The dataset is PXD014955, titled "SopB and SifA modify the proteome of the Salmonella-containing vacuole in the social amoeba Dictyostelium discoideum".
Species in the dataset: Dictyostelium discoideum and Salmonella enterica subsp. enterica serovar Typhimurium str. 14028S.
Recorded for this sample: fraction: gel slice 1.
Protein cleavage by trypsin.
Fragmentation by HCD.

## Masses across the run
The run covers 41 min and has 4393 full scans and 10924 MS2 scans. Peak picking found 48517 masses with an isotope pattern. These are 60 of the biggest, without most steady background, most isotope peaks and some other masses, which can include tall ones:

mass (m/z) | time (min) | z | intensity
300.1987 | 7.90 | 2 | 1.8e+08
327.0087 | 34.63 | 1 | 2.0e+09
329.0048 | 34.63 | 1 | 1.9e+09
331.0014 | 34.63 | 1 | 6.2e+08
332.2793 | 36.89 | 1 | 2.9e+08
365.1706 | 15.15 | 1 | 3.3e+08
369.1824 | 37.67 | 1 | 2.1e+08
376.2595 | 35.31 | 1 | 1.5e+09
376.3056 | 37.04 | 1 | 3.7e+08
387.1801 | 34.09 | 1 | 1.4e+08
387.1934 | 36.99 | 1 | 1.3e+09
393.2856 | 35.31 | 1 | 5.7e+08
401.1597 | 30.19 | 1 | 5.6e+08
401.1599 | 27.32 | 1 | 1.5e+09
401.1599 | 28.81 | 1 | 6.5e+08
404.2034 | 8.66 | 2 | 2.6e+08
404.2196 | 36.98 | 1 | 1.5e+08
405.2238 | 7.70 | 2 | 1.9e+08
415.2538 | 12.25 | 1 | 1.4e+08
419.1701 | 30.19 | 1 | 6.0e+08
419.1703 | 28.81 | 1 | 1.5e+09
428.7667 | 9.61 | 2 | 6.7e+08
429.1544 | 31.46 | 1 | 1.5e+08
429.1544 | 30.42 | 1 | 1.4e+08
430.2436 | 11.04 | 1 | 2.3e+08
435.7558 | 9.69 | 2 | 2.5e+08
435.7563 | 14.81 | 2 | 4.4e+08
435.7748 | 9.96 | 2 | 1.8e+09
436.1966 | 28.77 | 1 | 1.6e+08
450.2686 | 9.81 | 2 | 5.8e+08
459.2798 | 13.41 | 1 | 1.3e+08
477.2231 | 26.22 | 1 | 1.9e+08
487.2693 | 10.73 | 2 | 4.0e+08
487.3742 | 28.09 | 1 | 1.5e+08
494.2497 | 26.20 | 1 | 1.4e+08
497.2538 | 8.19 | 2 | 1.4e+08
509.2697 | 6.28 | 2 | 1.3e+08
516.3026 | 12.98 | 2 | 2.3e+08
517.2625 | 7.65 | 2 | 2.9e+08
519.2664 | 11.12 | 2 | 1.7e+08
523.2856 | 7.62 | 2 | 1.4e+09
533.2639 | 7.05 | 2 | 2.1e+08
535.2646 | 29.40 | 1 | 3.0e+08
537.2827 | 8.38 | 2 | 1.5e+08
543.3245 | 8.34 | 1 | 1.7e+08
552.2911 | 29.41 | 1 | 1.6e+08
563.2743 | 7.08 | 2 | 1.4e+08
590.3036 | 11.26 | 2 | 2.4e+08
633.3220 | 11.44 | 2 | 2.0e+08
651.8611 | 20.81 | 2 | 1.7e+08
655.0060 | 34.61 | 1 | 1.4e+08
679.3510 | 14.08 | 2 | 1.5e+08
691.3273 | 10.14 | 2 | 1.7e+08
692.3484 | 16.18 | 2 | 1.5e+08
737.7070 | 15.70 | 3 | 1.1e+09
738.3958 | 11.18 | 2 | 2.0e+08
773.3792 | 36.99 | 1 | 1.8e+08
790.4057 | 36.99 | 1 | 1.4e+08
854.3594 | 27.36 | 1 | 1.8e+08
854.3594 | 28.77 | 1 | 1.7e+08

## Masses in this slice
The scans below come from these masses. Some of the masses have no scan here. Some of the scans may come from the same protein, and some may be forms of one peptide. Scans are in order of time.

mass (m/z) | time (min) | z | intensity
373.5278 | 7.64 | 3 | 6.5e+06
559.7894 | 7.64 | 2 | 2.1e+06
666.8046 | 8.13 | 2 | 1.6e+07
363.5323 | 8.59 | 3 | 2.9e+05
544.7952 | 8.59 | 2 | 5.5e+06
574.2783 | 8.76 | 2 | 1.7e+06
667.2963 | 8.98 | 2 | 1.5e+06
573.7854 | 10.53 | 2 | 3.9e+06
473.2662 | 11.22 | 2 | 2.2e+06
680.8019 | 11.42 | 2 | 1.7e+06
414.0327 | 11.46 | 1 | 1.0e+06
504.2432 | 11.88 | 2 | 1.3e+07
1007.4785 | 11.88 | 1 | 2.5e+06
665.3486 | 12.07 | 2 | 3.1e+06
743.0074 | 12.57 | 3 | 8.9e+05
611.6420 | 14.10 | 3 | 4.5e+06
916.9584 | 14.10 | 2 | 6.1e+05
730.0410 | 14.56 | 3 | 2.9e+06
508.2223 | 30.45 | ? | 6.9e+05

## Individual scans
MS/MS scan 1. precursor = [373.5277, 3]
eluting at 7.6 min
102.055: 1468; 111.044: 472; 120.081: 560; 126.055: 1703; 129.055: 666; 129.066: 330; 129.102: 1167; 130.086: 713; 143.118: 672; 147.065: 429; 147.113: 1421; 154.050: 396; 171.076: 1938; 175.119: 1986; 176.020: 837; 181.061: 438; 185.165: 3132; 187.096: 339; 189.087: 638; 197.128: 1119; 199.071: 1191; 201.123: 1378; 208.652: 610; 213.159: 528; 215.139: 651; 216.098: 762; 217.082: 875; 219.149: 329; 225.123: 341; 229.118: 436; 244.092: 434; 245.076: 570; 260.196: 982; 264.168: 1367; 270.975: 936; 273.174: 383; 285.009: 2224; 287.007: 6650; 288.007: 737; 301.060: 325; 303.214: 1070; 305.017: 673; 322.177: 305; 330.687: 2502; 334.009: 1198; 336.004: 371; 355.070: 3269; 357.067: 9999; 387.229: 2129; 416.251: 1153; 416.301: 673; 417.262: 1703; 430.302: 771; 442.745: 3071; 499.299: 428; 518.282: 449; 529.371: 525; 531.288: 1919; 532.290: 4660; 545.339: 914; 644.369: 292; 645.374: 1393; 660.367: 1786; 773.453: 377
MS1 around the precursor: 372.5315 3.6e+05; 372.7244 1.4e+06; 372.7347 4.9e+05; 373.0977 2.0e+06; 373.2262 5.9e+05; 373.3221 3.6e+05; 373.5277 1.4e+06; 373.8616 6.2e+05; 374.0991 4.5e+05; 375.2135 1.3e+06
Top candidate: ESELDEIKR
ID confidence: 0.99
Not ruled out: none in contention
Source protein: Myosin-2 heavy chain (mhcA, P08799)
Fragment assignments: 175.119 (y1), 303.214 (y2), 416.301 (y3), 208.652 (y3^2), 545.339 (y4), 273.174 (y4^2), 660.367 (y5), 330.687 (y5^2), 773.453 (y6), 387.229 (y6^2), 217.082 (b2), 264.168 (y4-18^2), 322.177 (y5-17^2), 442.745 (y7-18^2), 199.071 (b2-18), 102.055 (a1), 189.087 (a2)

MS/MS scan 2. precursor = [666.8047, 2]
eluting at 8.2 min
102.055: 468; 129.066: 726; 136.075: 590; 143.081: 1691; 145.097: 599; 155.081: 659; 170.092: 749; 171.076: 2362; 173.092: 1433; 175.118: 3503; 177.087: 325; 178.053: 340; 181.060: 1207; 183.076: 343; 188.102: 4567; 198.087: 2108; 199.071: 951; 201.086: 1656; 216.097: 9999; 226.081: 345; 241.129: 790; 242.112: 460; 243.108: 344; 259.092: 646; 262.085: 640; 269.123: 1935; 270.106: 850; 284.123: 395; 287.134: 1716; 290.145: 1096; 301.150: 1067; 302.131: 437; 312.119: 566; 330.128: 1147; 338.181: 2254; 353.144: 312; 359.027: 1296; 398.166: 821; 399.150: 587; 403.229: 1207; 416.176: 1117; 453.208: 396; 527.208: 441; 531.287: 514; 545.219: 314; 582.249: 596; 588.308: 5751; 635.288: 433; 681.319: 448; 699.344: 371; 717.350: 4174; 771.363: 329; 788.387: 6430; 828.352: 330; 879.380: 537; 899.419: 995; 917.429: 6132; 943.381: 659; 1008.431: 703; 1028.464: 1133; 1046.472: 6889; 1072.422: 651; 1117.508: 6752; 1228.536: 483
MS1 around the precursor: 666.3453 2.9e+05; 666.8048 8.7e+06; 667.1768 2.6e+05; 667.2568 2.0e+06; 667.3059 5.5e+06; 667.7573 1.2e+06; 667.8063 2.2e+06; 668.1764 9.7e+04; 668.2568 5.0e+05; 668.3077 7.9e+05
Top candidate: NTAEEAEGQLDR
ID confidence: 0.99
Not ruled out: none in contention
Source protein: Myosin-2 heavy chain (mhcA, P08799)
Fragment assignments: 175.118 (y1), 290.145 (y2), 403.229 (y3), 531.287 (y4), 588.308 (y5), 717.350 (y6), 788.387 (y7), 917.429 (y8), 1046.472 (y9), 1117.508 (y10), 216.097 (b2), 287.134 (b3), 416.176 (b4), 545.219 (b5), 699.344 (y6-18), 771.363 (y7-17), 899.419 (y8-18), 1028.464 (y9-18), 198.087 (b2-18), 199.071 (b2-17), 269.123 (b3-18), 270.106 (b3-17), 398.166 (b4-18), 399.150 (b4-17), 527.208 (b5-18), 188.102 (a2), 145.097 (int. TA-28), 155.081 (int. TA-18), 173.092 (int. TA), 183.076 (int. AE-18), 201.086 (int. AE), 259.092 (int. EE), 284.123 (int. TAE-18), 302.131 (int. TAE), 312.119 (int. AEE-18), 330.128 (int. AEE), 102.055 (E immonium)

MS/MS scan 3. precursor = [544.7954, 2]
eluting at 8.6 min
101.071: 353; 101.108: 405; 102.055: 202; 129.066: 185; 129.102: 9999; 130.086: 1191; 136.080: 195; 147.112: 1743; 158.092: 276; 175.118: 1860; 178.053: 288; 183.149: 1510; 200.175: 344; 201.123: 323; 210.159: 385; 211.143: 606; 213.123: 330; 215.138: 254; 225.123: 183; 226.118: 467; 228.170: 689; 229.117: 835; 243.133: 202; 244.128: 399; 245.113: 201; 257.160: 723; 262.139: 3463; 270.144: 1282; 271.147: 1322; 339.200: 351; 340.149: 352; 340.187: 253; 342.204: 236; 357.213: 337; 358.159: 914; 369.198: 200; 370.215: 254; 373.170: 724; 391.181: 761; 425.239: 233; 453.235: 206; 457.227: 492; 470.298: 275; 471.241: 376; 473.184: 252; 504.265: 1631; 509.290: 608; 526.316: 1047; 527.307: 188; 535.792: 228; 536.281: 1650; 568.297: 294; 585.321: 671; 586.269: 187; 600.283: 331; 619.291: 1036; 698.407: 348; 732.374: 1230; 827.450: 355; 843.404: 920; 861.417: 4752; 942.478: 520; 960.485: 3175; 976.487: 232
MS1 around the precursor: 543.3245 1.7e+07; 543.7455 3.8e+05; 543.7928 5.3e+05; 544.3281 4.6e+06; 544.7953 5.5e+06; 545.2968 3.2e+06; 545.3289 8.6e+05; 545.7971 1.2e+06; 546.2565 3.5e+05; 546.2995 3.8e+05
Top candidate: KVELDLEDK
ID confidence: 0.99
Not ruled out: none in contention
Source protein: Myosin-2 heavy chain (mhcA, P08799)
Fragment assignments: 147.112 (y1), 262.139 (y2), 391.181 (y3), 504.265 (y4), 619.291 (y5), 732.374 (y6), 861.417 (y7), 960.485 (y8), 228.170 (b2), 357.213 (b3), 470.298 (b4), 585.321 (b5), 698.407 (b6), 827.450 (b7), 942.478 (b8), 129.102 (y1-18), 130.086 (y1-17), 244.128 (y2-18), 245.113 (y2-17), 373.170 (y3-18), 843.404 (y7-18), 210.159 (b2-18), 211.143 (b2-17), 339.200 (b3-18), 340.187 (b3-17), 568.297 (b5-17), 101.108 (a1), 200.175 (a2), 535.792 (p-18^2), 536.281 (p-17^2), 201.123 (int. VE-28), 215.138 (int. EL-28), 225.123 (int. EL-18), 229.117 (int. VE), 243.133 (int. EL), 340.149 (int. ELD-18), 342.204 (int. VEL), 358.159 (int. ELD), 457.227 (int. VELD), 471.241 (int. ELDL), 473.184 (int. DLED), 102.055 (E immonium)

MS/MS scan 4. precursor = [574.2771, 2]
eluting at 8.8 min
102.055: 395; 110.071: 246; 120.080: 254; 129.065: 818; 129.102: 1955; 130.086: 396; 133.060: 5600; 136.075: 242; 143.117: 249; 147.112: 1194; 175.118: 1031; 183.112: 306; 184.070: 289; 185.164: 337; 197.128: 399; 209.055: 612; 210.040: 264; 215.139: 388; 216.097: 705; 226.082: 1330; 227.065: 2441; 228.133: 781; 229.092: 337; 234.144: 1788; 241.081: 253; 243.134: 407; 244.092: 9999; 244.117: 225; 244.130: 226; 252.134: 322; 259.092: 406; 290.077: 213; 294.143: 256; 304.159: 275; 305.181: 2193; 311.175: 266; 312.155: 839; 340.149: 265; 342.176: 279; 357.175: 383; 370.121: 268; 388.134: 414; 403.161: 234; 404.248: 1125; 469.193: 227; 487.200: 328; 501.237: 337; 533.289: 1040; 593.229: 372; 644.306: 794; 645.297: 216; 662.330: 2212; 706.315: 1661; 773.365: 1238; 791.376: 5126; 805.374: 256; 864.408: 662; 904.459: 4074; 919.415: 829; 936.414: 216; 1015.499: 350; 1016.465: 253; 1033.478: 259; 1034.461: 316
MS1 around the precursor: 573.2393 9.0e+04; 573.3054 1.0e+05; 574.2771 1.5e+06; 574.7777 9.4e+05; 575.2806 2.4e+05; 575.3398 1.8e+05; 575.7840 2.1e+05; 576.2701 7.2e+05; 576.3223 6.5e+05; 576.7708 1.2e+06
Top candidate: DQIEEEVASK
ID confidence: 0.99
Not ruled out: none in contention
Source protein: Myosin-2 heavy chain (mhcA, P08799)
Fragment assignments: 147.112 (y1), 234.144 (y2), 305.181 (y3), 404.248 (y4), 533.289 (y5), 662.330 (y6), 791.376 (y7), 904.459 (y8), 244.092 (b2), 357.175 (b3), 129.102 (y1-18), 130.086 (y1-17), 773.365 (y7-18), 1015.499 (y9-17), 226.082 (b2-18), 227.065 (b2-17), 340.149 (b3-17), 469.193 (b4-17), 216.097 (a2), 215.139 (int. IE-28), 241.081 (int. EE-18), 243.134 (int. IE), 259.092 (int. EE), 370.121 (int. EEE-18), 388.134 (int. EEE), 487.200 (int. EEEV), 102.055 (E immonium)

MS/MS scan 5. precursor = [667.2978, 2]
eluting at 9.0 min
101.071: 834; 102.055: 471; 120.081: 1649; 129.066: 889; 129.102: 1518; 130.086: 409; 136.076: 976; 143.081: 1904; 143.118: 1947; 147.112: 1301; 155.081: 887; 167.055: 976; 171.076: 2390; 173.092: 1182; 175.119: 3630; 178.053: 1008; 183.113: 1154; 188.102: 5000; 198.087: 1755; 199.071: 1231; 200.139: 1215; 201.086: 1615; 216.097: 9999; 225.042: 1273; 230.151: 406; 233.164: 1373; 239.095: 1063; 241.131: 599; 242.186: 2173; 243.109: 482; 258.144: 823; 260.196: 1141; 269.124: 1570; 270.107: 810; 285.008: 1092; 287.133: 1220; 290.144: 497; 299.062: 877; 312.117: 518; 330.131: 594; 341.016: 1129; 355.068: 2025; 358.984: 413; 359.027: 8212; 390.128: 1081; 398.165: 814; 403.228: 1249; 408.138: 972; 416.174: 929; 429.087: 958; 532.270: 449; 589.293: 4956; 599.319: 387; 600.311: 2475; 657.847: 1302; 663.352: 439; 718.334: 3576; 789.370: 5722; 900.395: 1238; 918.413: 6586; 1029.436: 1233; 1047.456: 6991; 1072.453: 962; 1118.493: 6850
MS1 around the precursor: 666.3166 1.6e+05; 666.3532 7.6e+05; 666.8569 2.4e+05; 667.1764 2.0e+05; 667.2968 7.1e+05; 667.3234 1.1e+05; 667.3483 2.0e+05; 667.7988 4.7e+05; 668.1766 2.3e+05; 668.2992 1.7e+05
Against scan 2, the neutral mass is about 0.99 Da heavier. Recurring here: that scan's b2, b3, b4, y1, y2 and y3. Shifted by that mass: that scan's y4 to 532.270, y5 to 589.293, y6 to 718.334, y7 to 789.370, y8 to 918.413.
Top candidate: NTAEEAEGQ[Deamidated]LDR
ID confidence: 0.99
Not ruled out: none in contention
Source protein: Myosin-2 heavy chain (mhcA, P08799)
Fragment assignments: 175.119 (y1), 290.144 (y2), 403.228 (y3), 532.270 (y4), 589.293 (y5), 718.334 (y6), 789.370 (y7), 918.413 (y8), 1047.456 (y9), 1118.493 (y10), 216.097 (b2), 287.133 (b3), 416.174 (b4), 900.395 (y8-18), 1029.436 (y9-18), 198.087 (b2-18), 199.071 (b2-17), 269.124 (b3-18), 270.107 (b3-17), 398.165 (b4-18), 188.102 (a2), 155.081 (int. TA-18), 173.092 (int. TA), 201.086 (int. AE), 312.117 (int. AEE-18), 330.131 (int. AEE), 102.055 (E immonium)

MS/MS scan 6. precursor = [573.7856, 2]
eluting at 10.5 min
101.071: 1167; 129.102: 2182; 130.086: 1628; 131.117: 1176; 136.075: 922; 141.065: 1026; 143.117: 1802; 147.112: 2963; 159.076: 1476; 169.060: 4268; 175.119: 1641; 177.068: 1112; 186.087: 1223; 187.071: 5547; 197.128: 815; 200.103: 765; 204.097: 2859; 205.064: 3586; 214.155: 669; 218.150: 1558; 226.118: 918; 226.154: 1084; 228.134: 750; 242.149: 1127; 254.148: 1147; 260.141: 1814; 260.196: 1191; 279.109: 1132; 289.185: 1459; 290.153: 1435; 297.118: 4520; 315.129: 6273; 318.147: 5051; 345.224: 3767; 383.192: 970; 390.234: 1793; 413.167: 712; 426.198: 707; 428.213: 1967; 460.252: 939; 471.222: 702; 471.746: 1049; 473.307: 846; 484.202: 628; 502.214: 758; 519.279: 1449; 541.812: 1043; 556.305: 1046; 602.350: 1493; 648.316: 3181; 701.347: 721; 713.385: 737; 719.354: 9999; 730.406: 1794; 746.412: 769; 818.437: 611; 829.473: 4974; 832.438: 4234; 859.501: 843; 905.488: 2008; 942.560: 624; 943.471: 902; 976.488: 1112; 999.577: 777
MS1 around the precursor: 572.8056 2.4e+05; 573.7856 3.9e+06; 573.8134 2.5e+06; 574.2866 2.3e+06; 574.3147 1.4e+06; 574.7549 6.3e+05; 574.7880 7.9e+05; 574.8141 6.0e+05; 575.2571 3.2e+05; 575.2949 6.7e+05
Top candidate: [Formyl]-SAQLAEETAAK
ID confidence: 0.80
Not ruled out: S[Formyl]AQLAEETAAK - 0.10
Same sequence; the site is what is uncertain.
Source protein: Myosin-2 heavy chain (mhcA, P08799)
Fragment assignments for the leading candidate: 147.112 (y1), 218.150 (y2), 289.185 (y3), 390.234 (y4), 519.279 (y5), 260.141 (y5^2), 648.316 (y6), 719.354 (y7), 832.438 (y8), 187.071 (b2), 315.129 (b3), 428.213 (b4), 129.102 (y1-18), 130.086 (y1-17), 701.347 (y7-18), 943.471 (y9-17), 471.746 (y9-18^2), 169.060 (b2-18), 297.118 (b3-18), 159.076 (a2), 200.103 (int. AQ), 214.155 (int. QL-28), 242.149 (int. QL), 101.071 (Q immonium)

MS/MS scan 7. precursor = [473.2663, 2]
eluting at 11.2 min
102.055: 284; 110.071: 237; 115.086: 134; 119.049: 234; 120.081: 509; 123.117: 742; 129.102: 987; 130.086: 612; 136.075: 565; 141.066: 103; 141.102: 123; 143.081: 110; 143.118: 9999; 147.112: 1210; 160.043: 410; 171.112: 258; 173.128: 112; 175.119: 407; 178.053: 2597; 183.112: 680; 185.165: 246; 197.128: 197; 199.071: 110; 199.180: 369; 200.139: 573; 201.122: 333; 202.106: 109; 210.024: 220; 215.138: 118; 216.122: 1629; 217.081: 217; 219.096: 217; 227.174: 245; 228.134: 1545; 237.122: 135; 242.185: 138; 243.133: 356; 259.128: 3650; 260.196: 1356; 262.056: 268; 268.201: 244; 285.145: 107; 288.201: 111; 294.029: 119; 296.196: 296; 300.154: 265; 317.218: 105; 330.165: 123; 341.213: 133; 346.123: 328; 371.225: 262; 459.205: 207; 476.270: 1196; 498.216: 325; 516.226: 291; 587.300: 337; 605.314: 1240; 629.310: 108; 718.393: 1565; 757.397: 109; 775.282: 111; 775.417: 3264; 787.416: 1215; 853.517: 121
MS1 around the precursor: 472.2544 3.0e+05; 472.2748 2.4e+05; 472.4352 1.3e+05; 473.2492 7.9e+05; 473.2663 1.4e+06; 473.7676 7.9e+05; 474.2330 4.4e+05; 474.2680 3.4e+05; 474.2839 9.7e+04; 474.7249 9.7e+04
Top candidate: [Carbamidomethyl]-LGLESELK
ID confidence: 0.85
Not ruled out: none in contention
Source protein: Myosin-2 heavy chain (mhcA, P08799)
Fragment assignments: 147.112 (y1), 260.196 (y2), 476.270 (y4), 605.314 (y5), 718.393 (y6), 775.417 (y7), 171.112 (b1), 228.134 (b2), 129.102 (y1-18), 130.086 (y1-17), 242.185 (y2-18), 371.225 (y3-18), 587.300 (y5-18), 143.118 (a1), 200.139 (a2), 199.071 (int. ES-18), 215.138 (int. LE-28), 217.081 (int. ES), 243.133 (int. LE), 300.154 (int. GLE), 330.165 (int. LES), 346.123 (int. ESE), 459.205 (int. LESE), 102.055 (E immonium)

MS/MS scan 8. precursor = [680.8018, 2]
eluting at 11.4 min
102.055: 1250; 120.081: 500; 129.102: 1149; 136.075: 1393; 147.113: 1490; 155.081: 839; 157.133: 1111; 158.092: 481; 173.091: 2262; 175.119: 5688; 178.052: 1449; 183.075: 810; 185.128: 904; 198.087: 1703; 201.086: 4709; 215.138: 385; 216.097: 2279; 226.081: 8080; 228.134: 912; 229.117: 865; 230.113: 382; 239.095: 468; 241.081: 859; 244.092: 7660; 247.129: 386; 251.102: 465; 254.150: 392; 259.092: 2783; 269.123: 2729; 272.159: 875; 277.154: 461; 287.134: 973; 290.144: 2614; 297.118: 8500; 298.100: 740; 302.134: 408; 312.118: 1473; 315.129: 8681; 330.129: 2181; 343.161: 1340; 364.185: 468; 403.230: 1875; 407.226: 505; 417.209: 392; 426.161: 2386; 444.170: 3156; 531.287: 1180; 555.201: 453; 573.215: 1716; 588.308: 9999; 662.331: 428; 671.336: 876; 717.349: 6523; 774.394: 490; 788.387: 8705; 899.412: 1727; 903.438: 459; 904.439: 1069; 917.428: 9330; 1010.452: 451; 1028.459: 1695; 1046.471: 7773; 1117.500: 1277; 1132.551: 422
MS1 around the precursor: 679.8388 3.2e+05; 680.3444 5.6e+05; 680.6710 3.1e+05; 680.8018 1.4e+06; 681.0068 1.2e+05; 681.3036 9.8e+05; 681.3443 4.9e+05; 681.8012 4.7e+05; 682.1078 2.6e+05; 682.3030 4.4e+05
Against scan 2, this peptide measures about 27.99 Da heavier. Shared peaks include scan 2's y3, y4, y5, y6, y7, y8, y9 and y10. Shifted by that mass: that scan's b2 to 244.092, b3 to 315.129, b4 to 444.170, b5 to 573.215.
Top candidate: [Formyl]-NTAEEAEGQLDR
ID confidence: 0.85
Not ruled out: NT[Formyl]AEEAEGQLDR - 0.05
Same sequence; the site is what is uncertain.
Source protein: Myosin-2 heavy chain (mhcA, P08799)
Fragment assignments for the leading candidate: 175.119 (y1), 290.144 (y2), 403.230 (y3), 531.287 (y4), 588.308 (y5), 717.349 (y6), 788.387 (y7), 917.428 (y8), 1046.471 (y9), 1117.500 (y10), 244.092 (b2), 315.129 (b3), 444.170 (b4), 573.215 (b5), 158.092 (y1-17), 899.412 (y8-18), 1028.459 (y9-18), 226.081 (b2-18), 297.118 (b3-18), 298.100 (b3-17), 426.161 (b4-18), 555.201 (b5-18), 216.097 (a2), 287.134 (a3), 155.081 (int. TA-18), 173.091 (int. TA), 183.075 (int. AE-18), 201.086 (int. AE), 229.117 (int. LD), 241.081 (int. EE-18), 259.092 (int. EE), 302.134 (int. TAE), 312.118 (int. AEE-18), 330.129 (int. AEE), 102.055 (E immonium)

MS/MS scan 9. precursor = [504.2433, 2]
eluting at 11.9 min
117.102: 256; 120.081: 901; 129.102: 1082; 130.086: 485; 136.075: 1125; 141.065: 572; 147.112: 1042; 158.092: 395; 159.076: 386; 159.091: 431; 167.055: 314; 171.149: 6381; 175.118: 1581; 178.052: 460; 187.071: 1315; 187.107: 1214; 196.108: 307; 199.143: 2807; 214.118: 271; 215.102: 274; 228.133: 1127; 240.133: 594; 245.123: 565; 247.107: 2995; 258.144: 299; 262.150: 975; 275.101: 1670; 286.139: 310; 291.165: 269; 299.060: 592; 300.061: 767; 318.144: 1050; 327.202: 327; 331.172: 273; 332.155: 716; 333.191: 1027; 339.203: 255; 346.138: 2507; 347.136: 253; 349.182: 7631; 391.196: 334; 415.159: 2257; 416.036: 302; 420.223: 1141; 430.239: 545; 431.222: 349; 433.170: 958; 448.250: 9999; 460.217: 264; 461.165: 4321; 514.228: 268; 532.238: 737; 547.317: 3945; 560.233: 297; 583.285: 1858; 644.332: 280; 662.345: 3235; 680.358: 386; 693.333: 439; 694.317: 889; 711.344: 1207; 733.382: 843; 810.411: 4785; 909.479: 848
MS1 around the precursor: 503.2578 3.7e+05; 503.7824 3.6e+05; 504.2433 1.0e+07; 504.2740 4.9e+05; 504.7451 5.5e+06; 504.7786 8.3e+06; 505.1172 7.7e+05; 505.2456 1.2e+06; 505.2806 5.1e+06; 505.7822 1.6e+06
Top candidate: [Gln->pyro-Glu]-QYADVVSSR
ID confidence: 0.99
Not ruled out: none in contention
Source protein: Myosin-2 heavy chain (mhcA, P08799)
Fragment assignments: 175.118 (y1), 262.150 (y2), 349.182 (y3), 448.250 (y4), 547.317 (y5), 662.345 (y6), 733.382 (y7), 275.101 (b2), 346.138 (b3), 461.165 (b4), 560.233 (b5), 158.092 (y1-17), 245.123 (y2-17), 331.172 (y3-18), 332.155 (y3-17), 430.239 (y4-18), 431.222 (y4-17), 644.332 (y6-18), 247.107 (a2), 318.144 (a3), 433.170 (a4), 532.238 (a5), 159.076 (int. AD-28), 187.071 (int. AD), 187.107 (int. VS), 215.102 (int. DV), 286.139 (int. ADV), 136.075 (Y immonium)
Looks chimeric with: VVVQYSWK/2 at m/z 504.78, with 147.112 (y1), 199.143 (b2), 333.191 (y2), 420.223 (y3), 583.285 (y4), 711.344 (y5), 810.411 (y6), 909.479 (y7)

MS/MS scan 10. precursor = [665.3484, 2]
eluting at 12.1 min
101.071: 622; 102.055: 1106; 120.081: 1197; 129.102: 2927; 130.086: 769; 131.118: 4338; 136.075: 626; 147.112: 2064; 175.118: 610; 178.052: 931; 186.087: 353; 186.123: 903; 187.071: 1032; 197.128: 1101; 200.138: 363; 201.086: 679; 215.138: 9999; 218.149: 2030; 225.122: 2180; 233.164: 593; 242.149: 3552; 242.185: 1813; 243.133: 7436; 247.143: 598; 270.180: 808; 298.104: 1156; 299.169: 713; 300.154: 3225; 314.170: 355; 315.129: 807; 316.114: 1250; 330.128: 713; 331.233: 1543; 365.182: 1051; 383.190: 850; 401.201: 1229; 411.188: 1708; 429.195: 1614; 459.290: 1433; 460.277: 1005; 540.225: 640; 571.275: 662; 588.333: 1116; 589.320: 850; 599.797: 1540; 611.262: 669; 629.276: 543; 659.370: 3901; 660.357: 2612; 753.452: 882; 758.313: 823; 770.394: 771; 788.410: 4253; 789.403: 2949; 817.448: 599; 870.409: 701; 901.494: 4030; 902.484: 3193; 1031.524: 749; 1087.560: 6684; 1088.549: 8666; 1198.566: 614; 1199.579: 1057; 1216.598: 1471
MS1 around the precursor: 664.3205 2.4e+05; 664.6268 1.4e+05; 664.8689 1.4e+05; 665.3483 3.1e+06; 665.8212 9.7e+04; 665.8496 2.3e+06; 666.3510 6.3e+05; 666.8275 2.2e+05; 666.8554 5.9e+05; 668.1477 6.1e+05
Top candidate: LQ[Deamidated]GELEAEQLAK
ID confidence: 0.45
Not ruled out: none in contention
Source protein: Myosin-2 heavy chain (mhcA, P08799), if the peptide is right
Fragment assignments: 147.112 (y1), 218.149 (y2), 331.233 (y3), 459.290 (y4), 588.333 (y5), 659.370 (y6), 788.410 (y7), 901.494 (y8), 1087.560 (y10), 1216.598 (y11), 243.133 (b2), 300.154 (b3), 429.195 (b4), 129.102 (y1-18), 130.086 (y1-17), 200.138 (y2-18), 770.394 (y7-18), 1199.579 (y11-17), 599.797 (y11-18^2), 225.122 (b2-18), 411.188 (b4-18), 215.138 (a2), 401.201 (a4), 187.071 (int. Q[Deamidated]G), 201.086 (int. EA), 242.149 (int. QL), 298.104 (int. Q[Deamidated]GE-18), 314.170 (int. LEA), 316.114 (int. Q[Deamidated]GE), 330.128 (int. EAE), 101.071 (Q immonium), 102.055 (E immonium)

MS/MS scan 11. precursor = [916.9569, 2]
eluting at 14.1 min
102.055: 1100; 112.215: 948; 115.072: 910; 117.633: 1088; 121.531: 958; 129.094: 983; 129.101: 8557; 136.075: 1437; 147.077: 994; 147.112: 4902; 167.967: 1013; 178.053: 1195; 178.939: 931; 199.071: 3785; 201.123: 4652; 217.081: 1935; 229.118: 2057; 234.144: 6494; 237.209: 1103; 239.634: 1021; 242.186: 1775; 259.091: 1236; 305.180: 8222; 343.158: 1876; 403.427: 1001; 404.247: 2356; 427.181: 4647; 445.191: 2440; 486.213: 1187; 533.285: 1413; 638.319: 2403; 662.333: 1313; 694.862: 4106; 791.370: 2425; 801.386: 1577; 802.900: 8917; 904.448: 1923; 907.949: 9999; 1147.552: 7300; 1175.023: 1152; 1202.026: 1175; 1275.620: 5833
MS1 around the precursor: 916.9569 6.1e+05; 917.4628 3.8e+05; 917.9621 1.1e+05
Relative to scan 4, this peptide measures about 685.36 Da heavier. The peaks in common include scan 4's y1, y2, y3, y4, y5, y6, y7 and y8.
Top candidate: EVSELKDQIEEEVASK
ID confidence: 0.99
Not ruled out: none in contention
Source protein: Myosin-2 heavy chain (mhcA, P08799)
Fragment assignments: 147.112 (y1), 234.144 (y2), 305.180 (y3), 404.247 (y4), 533.285 (y5), 662.333 (y6), 791.370 (y7), 904.448 (y8), 1147.552 (y10), 1275.620 (y11), 638.319 (y11^2), 694.862 (y12^2), 802.900 (y14^2), 229.118 (b2), 445.191 (b4), 801.386 (b7), 129.101 (y1-18), 427.181 (b4-18), 102.055 (a1), 201.123 (a2), 907.949 (p-18^2), 199.071 (int. SE-18), 217.081 (int. SE), 242.186 (int. LK), 259.091 (int. EE), 486.213 (int. DQIE)

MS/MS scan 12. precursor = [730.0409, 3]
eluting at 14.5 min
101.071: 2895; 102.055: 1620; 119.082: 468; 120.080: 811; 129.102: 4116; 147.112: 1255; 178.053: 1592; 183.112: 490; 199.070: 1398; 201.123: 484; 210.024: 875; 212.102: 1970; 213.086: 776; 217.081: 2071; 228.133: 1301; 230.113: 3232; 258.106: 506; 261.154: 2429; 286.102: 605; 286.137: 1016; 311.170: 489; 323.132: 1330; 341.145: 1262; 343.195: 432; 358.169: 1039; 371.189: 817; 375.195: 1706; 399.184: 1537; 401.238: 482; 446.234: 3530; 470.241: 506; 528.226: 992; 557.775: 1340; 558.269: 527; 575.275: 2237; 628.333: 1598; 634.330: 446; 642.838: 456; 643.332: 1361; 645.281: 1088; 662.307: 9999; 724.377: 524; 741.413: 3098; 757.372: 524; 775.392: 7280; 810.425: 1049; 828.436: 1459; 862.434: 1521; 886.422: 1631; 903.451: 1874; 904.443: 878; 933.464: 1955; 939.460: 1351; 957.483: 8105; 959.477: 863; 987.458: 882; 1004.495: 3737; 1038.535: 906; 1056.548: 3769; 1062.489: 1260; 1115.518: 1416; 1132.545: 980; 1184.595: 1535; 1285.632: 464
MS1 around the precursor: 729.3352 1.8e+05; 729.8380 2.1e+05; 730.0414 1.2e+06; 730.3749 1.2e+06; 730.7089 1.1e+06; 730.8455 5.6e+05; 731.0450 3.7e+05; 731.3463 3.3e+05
Top candidate: KLEQELSEVQTQLSEANNK
ID confidence: 0.99
Not ruled out: none in contention
Source protein: Myosin-2 heavy chain (mhcA, P08799)
Fragment assignments: 147.112 (y1), 261.154 (y2), 375.195 (y3), 446.234 (y4), 575.275 (y5), 662.307 (y6), 775.392 (y7), 903.451 (y8), 1004.495 (y9), 1132.545 (y10), 628.333 (b5), 741.413 (b6), 828.436 (b7), 957.483 (b8), 1056.548 (b9), 643.332 (b11^2), 129.102 (y1-18), 358.169 (y3-17), 645.281 (y6-17), 757.372 (y7-18), 886.422 (y8-17), 987.458 (y9-17), 1115.518 (y10-17), 557.775 (y10-18^2), 558.269 (y10-17^2), 724.377 (b6-17), 810.425 (b7-18), 470.241 (b8-18^2), 1038.535 (b9-18), 634.330 (b11-18^2), 183.112 (int. LS-18), 199.070 (int. SE-18), 201.123 (int. LS), 212.102 (int. QT-18), 217.081 (int. SE), 228.133 (int. VQ), 230.113 (int. QT), 258.106 (int. EQ), 343.195 (int. TQL), 371.189 (int. LEQ), 101.071 (Q immonium), 102.055 (E immonium)

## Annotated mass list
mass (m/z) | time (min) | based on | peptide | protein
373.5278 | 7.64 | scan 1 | ESELDEIKR | mhcA
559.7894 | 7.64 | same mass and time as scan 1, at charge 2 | ESELDEIKR | mhcA
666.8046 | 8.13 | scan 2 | NTAEEAEGQLDR | mhcA
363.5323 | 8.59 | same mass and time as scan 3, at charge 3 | KVELDLEDK | mhcA
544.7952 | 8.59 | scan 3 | KVELDLEDK | mhcA
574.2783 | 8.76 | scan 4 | DQIEEEVASK | mhcA
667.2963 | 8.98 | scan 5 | NTAEEAEGQ[Deamidated]LDR | mhcA
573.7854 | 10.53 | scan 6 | [Formyl]-SAQLAEETAAK (site uncertain) | mhcA
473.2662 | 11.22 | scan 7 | [Carbamidomethyl]-LGLESELK | mhcA
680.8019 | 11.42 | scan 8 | [Formyl]-NTAEEAEGQLDR (site uncertain) | mhcA
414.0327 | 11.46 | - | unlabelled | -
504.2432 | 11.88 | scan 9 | [Gln->pyro-Glu]-QYADVVSSR | mhcA
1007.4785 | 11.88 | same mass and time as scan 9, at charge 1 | [Gln->pyro-Glu]-QYADVVSSR | mhcA
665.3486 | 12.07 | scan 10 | LQ[Deamidated]GELEAEQLAK (only a guess) | mhcA, if the peptide is right
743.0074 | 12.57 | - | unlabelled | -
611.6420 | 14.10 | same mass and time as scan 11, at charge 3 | EVSELKDQIEEEVASK | mhcA
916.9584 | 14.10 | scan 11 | EVSELKDQIEEEVASK | mhcA
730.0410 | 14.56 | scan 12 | KLEQELSEVQTQLSEANNK | mhcA
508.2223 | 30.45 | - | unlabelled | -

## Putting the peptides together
- Scans 1, 2, 3, 4, 5, 6, 7, 8, 9, 11 and 12: 9 peptides of Myosin-2 heavy chain (mhcA, P08799). These scans cover residues 1203-1222, 1231-1249, 1286-1293, 1319-1334, 1345-1362 and 1381-1392 of its 2116 residues. Scan 10 may belong here too.